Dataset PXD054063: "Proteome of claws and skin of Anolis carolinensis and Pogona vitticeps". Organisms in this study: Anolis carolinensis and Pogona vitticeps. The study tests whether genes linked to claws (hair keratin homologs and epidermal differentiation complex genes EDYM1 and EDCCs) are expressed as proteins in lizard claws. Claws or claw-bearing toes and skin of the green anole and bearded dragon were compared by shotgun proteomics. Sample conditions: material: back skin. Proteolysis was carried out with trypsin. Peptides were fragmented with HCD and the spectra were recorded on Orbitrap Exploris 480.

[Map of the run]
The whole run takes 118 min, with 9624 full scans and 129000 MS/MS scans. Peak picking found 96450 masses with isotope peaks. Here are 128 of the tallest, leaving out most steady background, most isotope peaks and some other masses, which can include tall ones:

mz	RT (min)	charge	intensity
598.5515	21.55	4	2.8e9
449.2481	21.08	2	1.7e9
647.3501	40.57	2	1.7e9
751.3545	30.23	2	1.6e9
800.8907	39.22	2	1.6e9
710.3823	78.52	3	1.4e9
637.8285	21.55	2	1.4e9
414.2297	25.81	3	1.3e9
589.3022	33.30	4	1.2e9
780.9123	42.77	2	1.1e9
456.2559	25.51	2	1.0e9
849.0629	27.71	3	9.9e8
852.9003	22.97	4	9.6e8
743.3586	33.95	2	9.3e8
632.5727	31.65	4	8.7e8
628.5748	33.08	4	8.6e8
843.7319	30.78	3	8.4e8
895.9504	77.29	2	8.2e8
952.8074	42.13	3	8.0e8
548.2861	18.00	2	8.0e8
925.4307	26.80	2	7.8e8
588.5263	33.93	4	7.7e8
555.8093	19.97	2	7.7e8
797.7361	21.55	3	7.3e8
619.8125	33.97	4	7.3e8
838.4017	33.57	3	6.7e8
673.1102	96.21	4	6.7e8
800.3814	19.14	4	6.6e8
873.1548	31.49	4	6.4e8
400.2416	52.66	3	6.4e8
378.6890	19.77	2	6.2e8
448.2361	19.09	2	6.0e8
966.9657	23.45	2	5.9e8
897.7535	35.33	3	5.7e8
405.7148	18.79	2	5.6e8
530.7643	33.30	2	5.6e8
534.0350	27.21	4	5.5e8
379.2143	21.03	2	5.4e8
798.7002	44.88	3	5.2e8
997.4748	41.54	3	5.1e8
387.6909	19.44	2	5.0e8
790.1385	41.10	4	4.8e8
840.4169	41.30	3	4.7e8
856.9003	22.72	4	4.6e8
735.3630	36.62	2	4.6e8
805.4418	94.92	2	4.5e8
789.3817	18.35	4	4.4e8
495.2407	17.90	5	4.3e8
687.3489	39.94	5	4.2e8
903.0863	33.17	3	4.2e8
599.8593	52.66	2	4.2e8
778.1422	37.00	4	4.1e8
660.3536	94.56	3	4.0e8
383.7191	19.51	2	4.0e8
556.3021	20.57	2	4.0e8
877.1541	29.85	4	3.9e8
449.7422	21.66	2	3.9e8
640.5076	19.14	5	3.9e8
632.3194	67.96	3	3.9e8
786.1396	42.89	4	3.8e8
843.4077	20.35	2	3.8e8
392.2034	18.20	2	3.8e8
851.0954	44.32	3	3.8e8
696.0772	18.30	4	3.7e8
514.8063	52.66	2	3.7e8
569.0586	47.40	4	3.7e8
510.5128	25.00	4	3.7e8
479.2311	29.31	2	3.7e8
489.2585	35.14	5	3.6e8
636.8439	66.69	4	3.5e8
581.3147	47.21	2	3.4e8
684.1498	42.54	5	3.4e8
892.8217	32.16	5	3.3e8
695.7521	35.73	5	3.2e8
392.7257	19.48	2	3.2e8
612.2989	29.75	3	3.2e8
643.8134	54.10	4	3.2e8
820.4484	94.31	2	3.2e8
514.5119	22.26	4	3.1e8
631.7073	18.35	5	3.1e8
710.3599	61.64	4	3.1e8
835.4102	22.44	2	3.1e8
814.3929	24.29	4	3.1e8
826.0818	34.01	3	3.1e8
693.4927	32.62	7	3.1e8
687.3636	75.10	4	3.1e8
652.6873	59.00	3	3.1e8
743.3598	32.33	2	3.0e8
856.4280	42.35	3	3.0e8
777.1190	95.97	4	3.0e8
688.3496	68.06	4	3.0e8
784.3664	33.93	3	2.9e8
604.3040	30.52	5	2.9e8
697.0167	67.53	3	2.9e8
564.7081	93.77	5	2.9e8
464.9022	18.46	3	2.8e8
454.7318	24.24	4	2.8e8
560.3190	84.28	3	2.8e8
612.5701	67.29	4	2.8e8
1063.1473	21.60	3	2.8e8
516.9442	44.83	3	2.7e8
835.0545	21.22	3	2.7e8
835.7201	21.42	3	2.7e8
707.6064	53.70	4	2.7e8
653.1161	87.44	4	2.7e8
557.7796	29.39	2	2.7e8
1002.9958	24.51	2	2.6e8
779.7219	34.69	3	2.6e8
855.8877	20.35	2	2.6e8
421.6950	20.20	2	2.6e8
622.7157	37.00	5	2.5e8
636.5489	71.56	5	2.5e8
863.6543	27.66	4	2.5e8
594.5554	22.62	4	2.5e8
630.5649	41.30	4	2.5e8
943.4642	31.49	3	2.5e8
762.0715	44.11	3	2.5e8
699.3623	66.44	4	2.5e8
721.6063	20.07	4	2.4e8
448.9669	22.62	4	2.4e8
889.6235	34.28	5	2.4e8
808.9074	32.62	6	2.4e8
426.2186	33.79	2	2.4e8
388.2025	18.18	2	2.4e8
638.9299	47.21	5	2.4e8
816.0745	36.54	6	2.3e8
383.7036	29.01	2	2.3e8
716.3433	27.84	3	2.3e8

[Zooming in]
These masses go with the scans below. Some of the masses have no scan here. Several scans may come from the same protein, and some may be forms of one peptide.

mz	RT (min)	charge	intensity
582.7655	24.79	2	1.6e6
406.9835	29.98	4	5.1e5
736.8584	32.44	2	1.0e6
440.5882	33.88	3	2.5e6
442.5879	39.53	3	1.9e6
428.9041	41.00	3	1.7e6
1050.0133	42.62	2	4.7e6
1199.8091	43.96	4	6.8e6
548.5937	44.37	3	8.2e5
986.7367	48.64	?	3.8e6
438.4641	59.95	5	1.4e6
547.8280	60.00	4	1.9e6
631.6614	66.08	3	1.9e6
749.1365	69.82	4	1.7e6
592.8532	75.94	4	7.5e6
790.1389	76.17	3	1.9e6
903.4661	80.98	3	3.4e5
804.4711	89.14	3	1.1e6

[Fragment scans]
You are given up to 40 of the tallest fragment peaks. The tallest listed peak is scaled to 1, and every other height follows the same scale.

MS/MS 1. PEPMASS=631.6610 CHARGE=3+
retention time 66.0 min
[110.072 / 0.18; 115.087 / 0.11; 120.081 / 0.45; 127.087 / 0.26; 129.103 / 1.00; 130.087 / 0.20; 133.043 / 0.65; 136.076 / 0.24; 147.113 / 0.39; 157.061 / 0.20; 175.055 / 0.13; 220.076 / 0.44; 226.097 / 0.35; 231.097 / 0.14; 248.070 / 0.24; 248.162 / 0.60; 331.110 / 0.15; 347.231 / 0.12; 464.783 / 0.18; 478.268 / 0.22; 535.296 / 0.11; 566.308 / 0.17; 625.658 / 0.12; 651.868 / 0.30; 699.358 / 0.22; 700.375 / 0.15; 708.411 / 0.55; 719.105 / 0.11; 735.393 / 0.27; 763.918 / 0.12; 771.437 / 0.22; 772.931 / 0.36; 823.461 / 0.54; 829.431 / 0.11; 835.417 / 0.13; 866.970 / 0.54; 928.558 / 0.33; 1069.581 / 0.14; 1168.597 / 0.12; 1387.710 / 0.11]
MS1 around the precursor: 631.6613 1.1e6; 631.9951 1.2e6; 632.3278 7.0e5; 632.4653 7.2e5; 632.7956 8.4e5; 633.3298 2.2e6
Matched peaks: y1 +K (147.113); y2 +T (248.162); y3 +V (347.231); y4 +M (478.268); y7 +PPV (771.437); y11++ (651.868); y12++ +L (708.411); y13++ +E (772.931); y14++ +T (823.461); y15++ +S (866.970); b2 +C[+57.0215]S (248.070); y1-H2O (129.103); y1-NH3 (130.087); y13-H2O++ (763.918); b3-H2O (331.110); b12-H2O++ (699.358); a1 (133.043); a2 (220.076); p-H2O+++ (625.658); int TE (231.097); immonium F (120.081)
ID: C[+57.0215]STELFVREPPVMVTK
ID confidence: high
Protein: Myosin-binding protein C, slow-type isoform X1 (MYBPC1, A0A6J0U5T7)

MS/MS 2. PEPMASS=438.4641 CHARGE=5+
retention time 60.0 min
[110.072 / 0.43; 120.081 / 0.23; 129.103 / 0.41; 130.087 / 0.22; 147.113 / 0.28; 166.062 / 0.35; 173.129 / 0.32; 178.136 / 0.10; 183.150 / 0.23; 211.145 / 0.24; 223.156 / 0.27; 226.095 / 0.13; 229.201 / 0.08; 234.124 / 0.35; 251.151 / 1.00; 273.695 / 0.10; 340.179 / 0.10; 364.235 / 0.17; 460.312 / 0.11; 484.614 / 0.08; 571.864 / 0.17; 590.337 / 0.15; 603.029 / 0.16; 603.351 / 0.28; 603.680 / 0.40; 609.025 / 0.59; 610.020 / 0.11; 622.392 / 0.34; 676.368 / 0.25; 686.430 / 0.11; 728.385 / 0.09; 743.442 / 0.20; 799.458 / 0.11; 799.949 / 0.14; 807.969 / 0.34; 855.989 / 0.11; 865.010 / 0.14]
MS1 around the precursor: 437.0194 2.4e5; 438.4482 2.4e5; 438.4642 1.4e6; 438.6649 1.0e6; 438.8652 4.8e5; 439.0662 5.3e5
Matched peaks: y1 +K (147.113); y4 +LSL (460.312); y10++ (571.864); y11++ +T (622.392); y12++ +Q (686.430); y13++ +N (743.442); y14++ +E (807.969); y16+++ +PL (609.025); b3 +ILH (364.235); y1-H2O (129.103); y1-NH3 (130.087); b7-H2O (799.458); b15-H2O++ (855.989); immonium H (110.072)
ID: ILHPLENQTVRLGKELSLK
ID confidence: fairly high
Protein: Myosin-binding protein C, slow-type isoform X1 (MYBPC1, A0A6J0U5T7)

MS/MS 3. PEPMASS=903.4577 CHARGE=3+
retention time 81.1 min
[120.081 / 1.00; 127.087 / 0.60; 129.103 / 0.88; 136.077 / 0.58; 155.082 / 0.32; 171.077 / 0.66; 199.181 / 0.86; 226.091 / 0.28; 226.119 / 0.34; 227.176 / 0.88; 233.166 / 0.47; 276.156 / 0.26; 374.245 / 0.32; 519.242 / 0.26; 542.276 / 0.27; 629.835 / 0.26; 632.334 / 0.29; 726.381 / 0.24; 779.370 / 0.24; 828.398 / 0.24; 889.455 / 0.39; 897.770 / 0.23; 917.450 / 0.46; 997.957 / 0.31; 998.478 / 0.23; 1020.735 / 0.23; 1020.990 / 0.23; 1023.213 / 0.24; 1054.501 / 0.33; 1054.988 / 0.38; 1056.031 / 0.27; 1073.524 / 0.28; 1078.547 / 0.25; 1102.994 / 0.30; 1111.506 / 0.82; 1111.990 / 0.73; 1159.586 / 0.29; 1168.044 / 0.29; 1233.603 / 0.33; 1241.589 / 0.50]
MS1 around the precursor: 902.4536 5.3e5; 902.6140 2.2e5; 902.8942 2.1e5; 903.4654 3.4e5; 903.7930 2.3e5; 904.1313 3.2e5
Matched peaks: y2 +EK (276.156); y5 +AGD (519.242); y6 +I (632.334); y11++ (629.835); y16++ (917.450); y18++ +NC[+57.0215] (1054.501); y19++ +N (1111.506); y20++ +I (1168.044); y21++ +F (1241.589); b2 +IL (227.176); b3 +F (374.245); b20++ (1159.586); y1-H2O (129.103); y19-NH3++ (1102.994); a2 (199.181); p-NH3+++ (897.770); immonium F (120.081); immonium Y (136.077)
ID: ILFINNC[+57.0215]MLTDDARYHVIAGDEK
ID confidence: fairly high
Protein: Myosin-binding protein C, slow-type isoform X1 (MYBPC1, A0A6J0U5T7)

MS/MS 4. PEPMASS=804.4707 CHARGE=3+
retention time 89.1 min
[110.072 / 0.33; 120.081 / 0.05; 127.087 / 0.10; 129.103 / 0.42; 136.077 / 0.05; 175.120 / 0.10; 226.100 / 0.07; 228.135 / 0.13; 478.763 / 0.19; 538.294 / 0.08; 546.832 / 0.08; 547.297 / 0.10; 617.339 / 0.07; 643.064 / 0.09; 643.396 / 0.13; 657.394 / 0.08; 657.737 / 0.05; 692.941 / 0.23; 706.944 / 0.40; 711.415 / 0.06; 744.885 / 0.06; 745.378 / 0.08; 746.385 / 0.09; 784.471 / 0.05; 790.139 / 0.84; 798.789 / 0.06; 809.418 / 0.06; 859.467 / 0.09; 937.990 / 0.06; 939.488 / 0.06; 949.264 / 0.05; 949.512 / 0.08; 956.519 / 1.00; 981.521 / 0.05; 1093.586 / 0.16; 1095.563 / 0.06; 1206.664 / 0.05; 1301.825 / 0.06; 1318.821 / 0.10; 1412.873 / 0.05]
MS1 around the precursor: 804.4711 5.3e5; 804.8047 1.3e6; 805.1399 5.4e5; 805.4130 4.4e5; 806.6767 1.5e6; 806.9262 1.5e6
Matched peaks: y1 +R (175.120); y5 (617.339); y6 +E (746.385); y7 +L (859.467); y8 +P (956.519); y8++ (478.763); y9 +H (1093.586); y9++ (547.297); y10 +L (1206.664); b2 +LN (228.135); b6 (711.415); b9++ +PLK[+43.0058] (546.832); b11 +IL (1318.821); y8-NH3 (939.488); b5-NH3 (538.294); p-NH3+++ (798.789); immonium H (110.072)
ID: LNVDLRPLK[+43.0058]ILHPLENQTVR
ID confidence: fairly high
Protein: Myosin-binding protein C, slow-type isoform X1 (MYBPC1, A0A6J0U5T7)

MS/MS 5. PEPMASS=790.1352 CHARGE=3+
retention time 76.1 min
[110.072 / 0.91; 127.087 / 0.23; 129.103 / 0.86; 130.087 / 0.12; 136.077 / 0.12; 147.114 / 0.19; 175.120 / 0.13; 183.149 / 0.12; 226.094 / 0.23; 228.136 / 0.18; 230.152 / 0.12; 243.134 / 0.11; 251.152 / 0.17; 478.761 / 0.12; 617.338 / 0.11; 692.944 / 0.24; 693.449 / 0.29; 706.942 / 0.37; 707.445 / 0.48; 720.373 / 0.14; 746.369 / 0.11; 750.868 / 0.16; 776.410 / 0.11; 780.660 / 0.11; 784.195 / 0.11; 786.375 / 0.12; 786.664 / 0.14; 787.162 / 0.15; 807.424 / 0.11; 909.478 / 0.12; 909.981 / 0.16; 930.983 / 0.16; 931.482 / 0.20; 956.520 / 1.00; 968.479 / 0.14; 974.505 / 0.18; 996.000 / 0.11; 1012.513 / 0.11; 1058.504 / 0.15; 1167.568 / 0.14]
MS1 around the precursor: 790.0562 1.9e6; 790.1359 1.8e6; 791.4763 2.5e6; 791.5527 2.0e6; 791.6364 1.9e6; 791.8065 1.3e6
Relative to scan 4, this peptide measures about 43.01 Da lighter. Recurring here: that scan's b2, y1, y5, y8 and y8++.
Matched peaks: y1 +R (175.120); y5 (617.338); y8 +PLE (956.520); y8++ (478.761); b2 +LN (228.136); b12++ (706.942); immonium H (110.072); b12++ iso1 (707.445)
ID: LNVDLRPLKILHPLENQTVR
ID confidence: fairly high
Protein: Myosin-binding protein C, slow-type isoform X1 (MYBPC1, A0A6J0U5T7)

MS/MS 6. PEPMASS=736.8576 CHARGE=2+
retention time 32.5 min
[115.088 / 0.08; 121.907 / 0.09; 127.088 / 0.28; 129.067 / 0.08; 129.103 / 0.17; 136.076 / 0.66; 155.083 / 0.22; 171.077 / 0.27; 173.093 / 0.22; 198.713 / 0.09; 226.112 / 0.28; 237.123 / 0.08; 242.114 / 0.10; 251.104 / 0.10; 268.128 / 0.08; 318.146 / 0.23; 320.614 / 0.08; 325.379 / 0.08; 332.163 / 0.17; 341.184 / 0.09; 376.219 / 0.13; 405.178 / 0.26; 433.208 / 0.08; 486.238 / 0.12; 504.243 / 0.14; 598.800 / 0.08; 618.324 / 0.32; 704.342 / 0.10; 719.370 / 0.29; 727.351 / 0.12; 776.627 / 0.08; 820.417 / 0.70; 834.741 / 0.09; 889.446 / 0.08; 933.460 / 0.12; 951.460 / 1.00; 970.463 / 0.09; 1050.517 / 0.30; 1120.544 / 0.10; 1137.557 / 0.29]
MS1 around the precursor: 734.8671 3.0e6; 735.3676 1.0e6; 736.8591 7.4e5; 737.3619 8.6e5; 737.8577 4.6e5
Matched peaks: y4 (376.219); y7 +GGQ (618.324); y8 +T (719.370); y9 +T (820.417); y10 +M (951.460); y11 +V (1050.517); y12 +S (1137.557); b2 +AT (173.093); y1-H2O (129.103); y10-H2O (933.460); y12-NH3 (1120.544); b2-H2O (155.083); b3-H2O (318.146); b4-H2O (405.178); b5-H2O (504.243); int YS (251.104); int VMT (332.163); immonium Y (136.076)
ID: ATYSVMTTGGQSAAK
ID confidence: high
Protein: Myosin-binding protein C, slow-type isoform X1 (MYBPC1, A0A6J0U5T7)

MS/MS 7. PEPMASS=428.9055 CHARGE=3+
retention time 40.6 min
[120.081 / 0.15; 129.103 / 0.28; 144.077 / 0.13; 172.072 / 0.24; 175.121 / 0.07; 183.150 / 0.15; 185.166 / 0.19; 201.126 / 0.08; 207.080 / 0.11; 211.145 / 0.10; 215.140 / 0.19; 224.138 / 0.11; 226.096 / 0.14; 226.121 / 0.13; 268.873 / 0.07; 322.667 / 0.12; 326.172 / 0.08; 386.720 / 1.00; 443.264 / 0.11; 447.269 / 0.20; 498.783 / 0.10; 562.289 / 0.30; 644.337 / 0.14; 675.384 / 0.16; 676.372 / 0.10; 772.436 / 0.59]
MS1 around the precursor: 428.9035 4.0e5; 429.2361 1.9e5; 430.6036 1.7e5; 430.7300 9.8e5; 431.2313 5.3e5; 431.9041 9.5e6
Matched peaks: y1 +R (175.121); y4 +GKS (447.269); y4++ (224.138); y5 +D (562.289); y6 +L (675.384); y7 +P (772.436); y7++ (386.720); y8++ +L (443.264); b2 +NG (172.072); y9-H2O++ (498.783); a2 (144.077); int LP-CO (183.150); int LP (211.145); int PLD (326.172)
ID: NGVELPLDGKSR
ID confidence: high
Protein: Myosin-binding protein C, slow-type isoform X1 (MYBPC1, A0A6J0U5T7)

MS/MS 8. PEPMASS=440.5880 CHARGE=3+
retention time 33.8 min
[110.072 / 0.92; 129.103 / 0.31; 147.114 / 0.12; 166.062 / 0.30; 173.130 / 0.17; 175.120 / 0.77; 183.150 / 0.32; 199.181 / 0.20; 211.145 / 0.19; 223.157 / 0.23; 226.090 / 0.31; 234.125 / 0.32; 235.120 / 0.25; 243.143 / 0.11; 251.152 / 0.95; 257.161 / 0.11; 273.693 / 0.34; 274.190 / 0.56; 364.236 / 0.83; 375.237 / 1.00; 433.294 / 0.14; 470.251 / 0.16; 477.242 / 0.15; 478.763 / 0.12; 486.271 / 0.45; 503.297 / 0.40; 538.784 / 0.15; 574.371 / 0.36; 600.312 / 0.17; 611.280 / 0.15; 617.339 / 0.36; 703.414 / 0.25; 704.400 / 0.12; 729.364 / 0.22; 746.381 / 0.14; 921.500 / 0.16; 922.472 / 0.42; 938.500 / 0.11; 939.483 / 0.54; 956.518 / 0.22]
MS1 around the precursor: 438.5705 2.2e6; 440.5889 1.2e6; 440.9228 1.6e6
Relative to scan 5, the neutral mass is about 1048.64 Da lighter. Recurring here: scan 5's y1, y5, y8 and y8++.
Matched peaks: y1 +R (175.120); y2 +V (274.190); y3 +T (375.237); y4 +Q (503.297); y5 +N (617.339); y6 +E (746.381); y8 +PL (956.518); y8++ (478.763); b3 +ILH (364.236); b5 +PL (574.371); b6 +E (703.414); y2-NH3 (257.161); y4-NH3 (486.271); y4-H2O++ (243.143); y5-NH3 (600.312); y8-H2O (938.500); y8-NH3++ (470.251); y9-NH3++ (538.784); a2 (199.181); int PL-CO (183.150); int PL (211.145); int LH-CO (223.157); int HP (235.120); int LH (251.152); immonium H (110.072)
ID: ILHPLENQTVR
ID confidence: fairly high
Other possibilities: IHLPLENQTVR [very low]
Protein: Myosin-binding protein C, slow-type isoform X1 (MYBPC1, A0A6J0U5T7)

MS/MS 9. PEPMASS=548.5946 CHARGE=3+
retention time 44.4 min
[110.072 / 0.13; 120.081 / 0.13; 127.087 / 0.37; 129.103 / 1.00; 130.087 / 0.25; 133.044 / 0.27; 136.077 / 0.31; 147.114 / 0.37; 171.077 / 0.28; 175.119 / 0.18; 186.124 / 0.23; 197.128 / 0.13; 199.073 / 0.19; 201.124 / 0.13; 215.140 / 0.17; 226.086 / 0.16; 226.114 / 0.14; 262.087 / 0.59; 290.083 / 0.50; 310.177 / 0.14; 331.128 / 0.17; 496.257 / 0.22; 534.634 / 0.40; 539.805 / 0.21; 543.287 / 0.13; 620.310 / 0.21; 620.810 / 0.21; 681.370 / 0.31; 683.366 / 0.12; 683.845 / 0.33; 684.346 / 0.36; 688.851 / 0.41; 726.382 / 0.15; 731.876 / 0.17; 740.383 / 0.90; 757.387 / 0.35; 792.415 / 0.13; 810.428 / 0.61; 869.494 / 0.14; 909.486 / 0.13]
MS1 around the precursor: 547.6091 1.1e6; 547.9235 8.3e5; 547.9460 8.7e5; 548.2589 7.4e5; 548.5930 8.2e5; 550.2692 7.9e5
Matched peaks: y1 +K (147.114); y2 +Y (310.177); y3 +W (496.257); y5 +GK (681.370); y6 +E (810.428); y7 +V (909.486); y10++ +SEN (620.310); b2 +C[+57.0215]E (290.083); y1-H2O (129.103); y1-NH3 (130.087); y6-H2O (792.415); a1 (133.044); a2 (262.087); int SEN (331.128); immonium Y (136.077); y10++ iso1 (620.810)
ID: C[+57.0215]EISENVEGKWYK at M+2
ID confidence: high
Protein: Myosin-binding protein C, slow-type isoform X1 (MYBPC1, A0A6J0U5T7)

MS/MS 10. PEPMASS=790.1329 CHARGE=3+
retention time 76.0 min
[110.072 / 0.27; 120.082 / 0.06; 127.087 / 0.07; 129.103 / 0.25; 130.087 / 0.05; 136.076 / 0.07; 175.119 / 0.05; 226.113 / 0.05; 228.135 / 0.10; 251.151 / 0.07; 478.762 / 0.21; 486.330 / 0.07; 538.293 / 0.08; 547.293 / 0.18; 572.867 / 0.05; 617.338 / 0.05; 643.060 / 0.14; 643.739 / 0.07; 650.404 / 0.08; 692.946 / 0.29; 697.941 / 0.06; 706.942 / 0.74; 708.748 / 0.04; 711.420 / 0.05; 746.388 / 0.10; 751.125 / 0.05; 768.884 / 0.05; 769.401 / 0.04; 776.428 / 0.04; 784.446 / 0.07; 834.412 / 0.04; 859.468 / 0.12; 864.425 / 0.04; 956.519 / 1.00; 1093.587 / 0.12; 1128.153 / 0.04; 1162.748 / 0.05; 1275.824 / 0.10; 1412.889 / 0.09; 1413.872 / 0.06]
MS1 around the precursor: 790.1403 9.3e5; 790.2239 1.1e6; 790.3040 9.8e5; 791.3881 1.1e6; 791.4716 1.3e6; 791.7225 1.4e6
The same precursor as scan 5 and at about the same time. Recurring here: scan 5's b2, b12++, y1, y5, y8 and y8++.
Matched peaks: y1 +R (175.119); y5 (617.338); y6 +E (746.388); y7 +L (859.468); y8 +P (956.519); y8++ (478.762); y9 +H (1093.587); y9++ (547.293); y19++ (1128.153); b2 +LN (228.135); b6 (711.420); b10 (1162.748); b11 +L (1275.824); b12 +H (1412.889); b12++ (706.942); b5-NH3 (538.293); b10-H2O++ (572.867); b12-H2O++ (697.941); p-NH3+++ (784.446); int LH (251.151); immonium H (110.072)
ID: LNVDLRPLKILHPLENQTVR
ID confidence: high
Protein: Myosin-binding protein C, slow-type isoform X1 (MYBPC1, A0A6J0U5T7)

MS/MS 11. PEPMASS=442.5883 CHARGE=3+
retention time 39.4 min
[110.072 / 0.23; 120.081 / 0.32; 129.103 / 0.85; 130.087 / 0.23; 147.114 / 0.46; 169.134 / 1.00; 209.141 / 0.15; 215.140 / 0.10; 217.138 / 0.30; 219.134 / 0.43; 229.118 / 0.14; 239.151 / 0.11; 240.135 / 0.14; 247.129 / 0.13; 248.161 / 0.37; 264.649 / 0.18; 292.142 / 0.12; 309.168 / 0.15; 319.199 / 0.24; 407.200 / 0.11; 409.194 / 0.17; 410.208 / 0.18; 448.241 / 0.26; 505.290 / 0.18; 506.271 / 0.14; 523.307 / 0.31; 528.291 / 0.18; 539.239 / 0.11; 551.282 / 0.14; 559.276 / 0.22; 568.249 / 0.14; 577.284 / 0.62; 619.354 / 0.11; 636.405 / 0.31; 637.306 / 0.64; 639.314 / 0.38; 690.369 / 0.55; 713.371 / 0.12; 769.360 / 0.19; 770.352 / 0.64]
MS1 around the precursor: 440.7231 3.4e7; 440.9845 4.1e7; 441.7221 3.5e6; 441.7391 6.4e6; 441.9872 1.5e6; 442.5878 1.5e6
Matched peaks: y1 +K (147.114); y2 +T (248.161); y3 +A (319.199); y4 +E (448.241); y5 +E (577.284); y6 +I (690.369); b2 +K[+43.0058]H (309.168); y1-H2O (129.103); y1-NH3 (130.087); y5-H2O (559.276); b2-NH3 (292.142); b4-H2O (505.290); b4-NH3 (506.271); b5-NH3 (619.354); immonium H (110.072)
ID: K[+43.0058]HTLIIEEATK
ID confidence: low
Other possibilities: [+43.0058]-KHTLIIEEATK [very low]
Protein: Myosin-binding protein C, slow-type isoform X1 (MYBPC1, A0A6J0U5T7)

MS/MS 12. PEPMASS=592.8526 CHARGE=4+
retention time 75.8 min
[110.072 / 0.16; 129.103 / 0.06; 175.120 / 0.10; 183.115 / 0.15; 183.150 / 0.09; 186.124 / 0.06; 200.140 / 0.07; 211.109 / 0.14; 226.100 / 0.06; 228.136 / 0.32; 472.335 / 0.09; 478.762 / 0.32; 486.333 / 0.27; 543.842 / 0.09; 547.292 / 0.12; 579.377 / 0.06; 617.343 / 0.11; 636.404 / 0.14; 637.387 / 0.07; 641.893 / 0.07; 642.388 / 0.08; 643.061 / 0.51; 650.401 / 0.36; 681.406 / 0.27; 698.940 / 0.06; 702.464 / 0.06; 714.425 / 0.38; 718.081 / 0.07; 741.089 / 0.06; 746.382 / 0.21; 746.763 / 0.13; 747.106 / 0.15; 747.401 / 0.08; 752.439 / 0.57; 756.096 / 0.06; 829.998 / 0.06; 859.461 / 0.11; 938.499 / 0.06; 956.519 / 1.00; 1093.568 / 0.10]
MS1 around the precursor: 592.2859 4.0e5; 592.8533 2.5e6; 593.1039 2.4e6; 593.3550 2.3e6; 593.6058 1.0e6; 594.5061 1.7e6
The same neutral mass as scan 5, at another charge and at about the same time. The peaks in common include scan 5's b2, y1, y5, y8 and y8++.
Matched peaks: y1 +R (175.120); y5 (617.343); y6 +E (746.382); y7 +L (859.461); y8 +P (956.519); y8++ (478.762); y9 +H (1093.568); y9++ (547.292); y16+++ (643.061); y17+++ +D (681.406); y18+++ +V (714.425); y19+++ +N (752.439); b2 +LN (228.136); y8-H2O (938.499); b2-NH3 (211.109); a2 (200.140); int PLKILH (702.464); immonium H (110.072)
ID: LNVDLRPLKILHPLENQTVR
ID confidence: high
Protein: Myosin-binding protein C, slow-type isoform X1 (MYBPC1, A0A6J0U5T7)

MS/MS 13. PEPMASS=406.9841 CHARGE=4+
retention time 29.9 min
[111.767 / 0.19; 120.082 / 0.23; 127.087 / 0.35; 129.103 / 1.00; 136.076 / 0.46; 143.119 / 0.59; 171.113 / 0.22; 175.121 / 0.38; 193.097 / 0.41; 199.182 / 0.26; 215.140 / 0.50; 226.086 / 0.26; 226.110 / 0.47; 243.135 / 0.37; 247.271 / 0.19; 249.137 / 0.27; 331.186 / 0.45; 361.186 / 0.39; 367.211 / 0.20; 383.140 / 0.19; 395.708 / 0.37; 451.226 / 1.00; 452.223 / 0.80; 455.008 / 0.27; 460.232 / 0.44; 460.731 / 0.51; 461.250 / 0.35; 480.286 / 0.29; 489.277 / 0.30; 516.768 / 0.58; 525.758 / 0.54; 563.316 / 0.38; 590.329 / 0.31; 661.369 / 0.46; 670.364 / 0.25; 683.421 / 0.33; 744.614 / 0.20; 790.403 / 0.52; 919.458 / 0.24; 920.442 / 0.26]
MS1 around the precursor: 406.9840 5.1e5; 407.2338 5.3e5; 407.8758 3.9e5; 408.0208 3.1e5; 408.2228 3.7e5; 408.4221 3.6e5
Matched peaks: y1 +R (175.121); y3 +AD (361.186); y4 +K (489.277); y5 +T (590.329); y6 +A (661.369); y6++ (331.186); y7 +E (790.403); y7++ (395.708); y8 +E (919.458); y8++ (460.232); y9++ +I (516.768); b3 +KHT (367.211); b4 +L (480.286); y8-H2O++ (451.226); b2-NH3 (249.137); y8++ iso1 (460.731)
ID: KHTLIIEEATKADR
ID confidence: high
Protein: Myosin-binding protein C, slow-type isoform X1 (MYBPC1, A0A6J0U5T7)

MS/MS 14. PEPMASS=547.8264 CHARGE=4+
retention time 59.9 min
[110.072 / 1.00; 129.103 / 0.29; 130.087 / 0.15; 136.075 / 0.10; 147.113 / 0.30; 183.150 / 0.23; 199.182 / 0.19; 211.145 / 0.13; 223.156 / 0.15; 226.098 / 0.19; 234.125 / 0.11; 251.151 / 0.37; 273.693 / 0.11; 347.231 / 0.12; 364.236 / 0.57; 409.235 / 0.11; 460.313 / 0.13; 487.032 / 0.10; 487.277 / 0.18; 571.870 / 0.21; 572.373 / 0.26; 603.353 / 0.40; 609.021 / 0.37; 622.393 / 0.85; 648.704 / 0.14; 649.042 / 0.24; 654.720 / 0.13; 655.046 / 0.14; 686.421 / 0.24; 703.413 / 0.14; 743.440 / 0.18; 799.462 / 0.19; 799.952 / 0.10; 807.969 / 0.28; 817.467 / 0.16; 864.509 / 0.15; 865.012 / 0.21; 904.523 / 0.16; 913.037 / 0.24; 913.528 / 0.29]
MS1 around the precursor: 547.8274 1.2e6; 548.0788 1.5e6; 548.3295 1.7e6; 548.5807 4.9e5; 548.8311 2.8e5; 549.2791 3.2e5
The same neutral mass as scan 2, in a different charge state and at about the same time. Shared peaks include that scan's y1, y4, y10++, y11++, y12++, y13++, y14++ and y16+++.
Matched peaks: y1 +K (147.113); y3 +SL (347.231); y4 +L (460.313); y10++ (571.870); y11++ +T (622.393); y12++ +Q (686.421); y13++ +N (743.440); y14++ +E (807.969); y15++ +L (864.509); y16++ +P (913.037); y16+++ (609.021); y17+++ +H (654.720); b3 +ILH (364.236); b6 +PLE (703.413); b7 +N (817.467); b7++ (409.235); y1-H2O (129.103); y1-NH3 (130.087); y14-NH3++ (799.462); y16-NH3++ (904.523); a2 (199.182); int PL-CO (183.150); int PL (211.145); int LH-CO (223.156); int LH (251.151); immonium H (110.072); y10++ iso1 (572.373); y15++ iso1 (865.012)
ID: ILHPLENQTVRLGKELSLK
ID confidence: high
Protein: Myosin-binding protein C, slow-type isoform X1 (MYBPC1, A0A6J0U5T7)

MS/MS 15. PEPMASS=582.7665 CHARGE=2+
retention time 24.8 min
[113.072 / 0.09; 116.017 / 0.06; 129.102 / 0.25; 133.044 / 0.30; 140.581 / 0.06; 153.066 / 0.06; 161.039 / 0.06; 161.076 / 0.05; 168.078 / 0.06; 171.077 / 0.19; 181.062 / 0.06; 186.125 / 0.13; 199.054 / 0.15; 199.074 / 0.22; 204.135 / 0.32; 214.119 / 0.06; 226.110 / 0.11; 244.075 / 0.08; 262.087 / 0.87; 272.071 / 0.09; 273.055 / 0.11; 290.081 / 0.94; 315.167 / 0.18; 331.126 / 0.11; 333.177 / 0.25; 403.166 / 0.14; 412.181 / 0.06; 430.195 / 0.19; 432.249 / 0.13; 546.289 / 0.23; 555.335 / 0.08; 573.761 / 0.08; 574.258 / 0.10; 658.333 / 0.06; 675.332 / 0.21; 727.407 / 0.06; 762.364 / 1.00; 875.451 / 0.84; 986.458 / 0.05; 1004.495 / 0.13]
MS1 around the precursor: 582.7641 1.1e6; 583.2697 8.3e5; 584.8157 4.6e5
Matched peaks: y2 +GK (204.135); y3 +E (333.177); y4 +V (432.249); y5 +N (546.289); y6 +E (675.332); y7 +S (762.364); y8 +I (875.451); y9 +E (1004.495); b2 +C[+57.0215]E (290.081); b3 +I (403.166); y1-H2O (129.102); y2-H2O (186.125); y3-H2O (315.167); b2-H2O (272.071); a1 (133.044); a2 (262.087); p-H2O++ (573.761); p-NH3++ (574.258); int NV (214.119); int SEN (331.126); int SENV (430.195)
ID: C[+57.0215]EISENVEGK
ID confidence: high
Protein: Myosin-binding protein C, slow-type isoform X1 (MYBPC1, A0A6J0U5T7)

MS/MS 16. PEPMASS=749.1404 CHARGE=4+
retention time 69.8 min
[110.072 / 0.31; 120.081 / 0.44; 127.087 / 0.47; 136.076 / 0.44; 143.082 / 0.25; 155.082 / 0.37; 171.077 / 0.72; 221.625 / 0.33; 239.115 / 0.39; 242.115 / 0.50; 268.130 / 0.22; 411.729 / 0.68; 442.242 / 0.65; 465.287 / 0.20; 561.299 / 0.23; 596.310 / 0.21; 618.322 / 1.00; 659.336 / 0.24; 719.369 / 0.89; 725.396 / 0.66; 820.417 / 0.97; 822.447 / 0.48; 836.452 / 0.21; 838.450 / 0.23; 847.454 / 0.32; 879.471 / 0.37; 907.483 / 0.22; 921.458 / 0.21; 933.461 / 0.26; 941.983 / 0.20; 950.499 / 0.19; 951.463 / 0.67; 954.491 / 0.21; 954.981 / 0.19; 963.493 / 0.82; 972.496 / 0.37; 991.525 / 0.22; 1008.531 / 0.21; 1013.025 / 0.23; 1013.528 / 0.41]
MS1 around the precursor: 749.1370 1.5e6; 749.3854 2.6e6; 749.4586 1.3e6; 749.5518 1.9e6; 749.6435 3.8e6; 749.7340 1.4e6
Matched peaks: y6 (561.299); y7 +G (618.322); y8 +T (719.369); y9 +T (820.417); y10 +M (951.463); b2 +HT (239.115); b4 +LI (465.287); b7 +IEE (836.452); b8 +A (907.483); b9 +T (1008.531); b15++ (847.454); b17++ +YS (972.496); b15-H2O++ (838.450); b17-H2O++ (963.493); b18-H2O++ (1013.025); b18-NH3++ (1013.528); int AA (143.082); immonium H (110.072); immonium Y (136.076)
ID: HTLIIEEATK[+43.0058]ADRATYSVMTTGGQSAAK
ID confidence: very low
Protein: Myosin-binding protein C, slow-type isoform X1 (MYBPC1, A0A6J0U5T7), if the peptide is right

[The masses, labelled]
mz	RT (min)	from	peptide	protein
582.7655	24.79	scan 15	C[+57.0215]EISENVEGK	MYBPC1
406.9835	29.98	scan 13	KHTLIIEEATKADR	MYBPC1
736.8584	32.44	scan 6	ATYSVMTTGGQSAAK	MYBPC1
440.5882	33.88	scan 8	ILHPLENQTVR	MYBPC1
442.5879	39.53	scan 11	K[+43.0058]HTLIIEEATK (site uncertain)	MYBPC1
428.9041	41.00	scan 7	NGVELPLDGKSR	MYBPC1
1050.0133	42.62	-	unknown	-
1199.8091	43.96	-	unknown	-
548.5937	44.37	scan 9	C[+57.0215]EISENVEGKWYK at M+2	MYBPC1
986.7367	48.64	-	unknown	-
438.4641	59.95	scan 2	ILHPLENQTVRLGKELSLK	MYBPC1
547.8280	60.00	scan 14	ILHPLENQTVRLGKELSLK	MYBPC1
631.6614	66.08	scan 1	C[+57.0215]STELFVREPPVMVTK	MYBPC1
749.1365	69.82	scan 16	HTLIIEEATK[+43.0058]ADRATYSVMTTGGQSAAK (only a guess)	MYBPC1, if the peptide is right
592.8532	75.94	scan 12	LNVDLRPLKILHPLENQTVR	MYBPC1
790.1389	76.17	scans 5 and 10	LNVDLRPLKILHPLENQTVR	MYBPC1
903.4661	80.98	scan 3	ILFINNC[+57.0215]MLTDDARYHVIAGDEK	MYBPC1
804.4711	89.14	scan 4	LNVDLRPLK[+43.0058]ILHPLENQTVR	MYBPC1

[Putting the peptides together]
- Scans 1, 2, 3, 4, 5, 6, 7, 8, 9, 10, 11, 12, 13, 14 and 15: 11 peptides of Myosin-binding protein C, slow-type isoform X1 (MYBPC1, A0A6J0U5T7). These scans cover residues 358-396, 427-438 and 447-516 of its 1243 residues. Scan 16 may belong here too.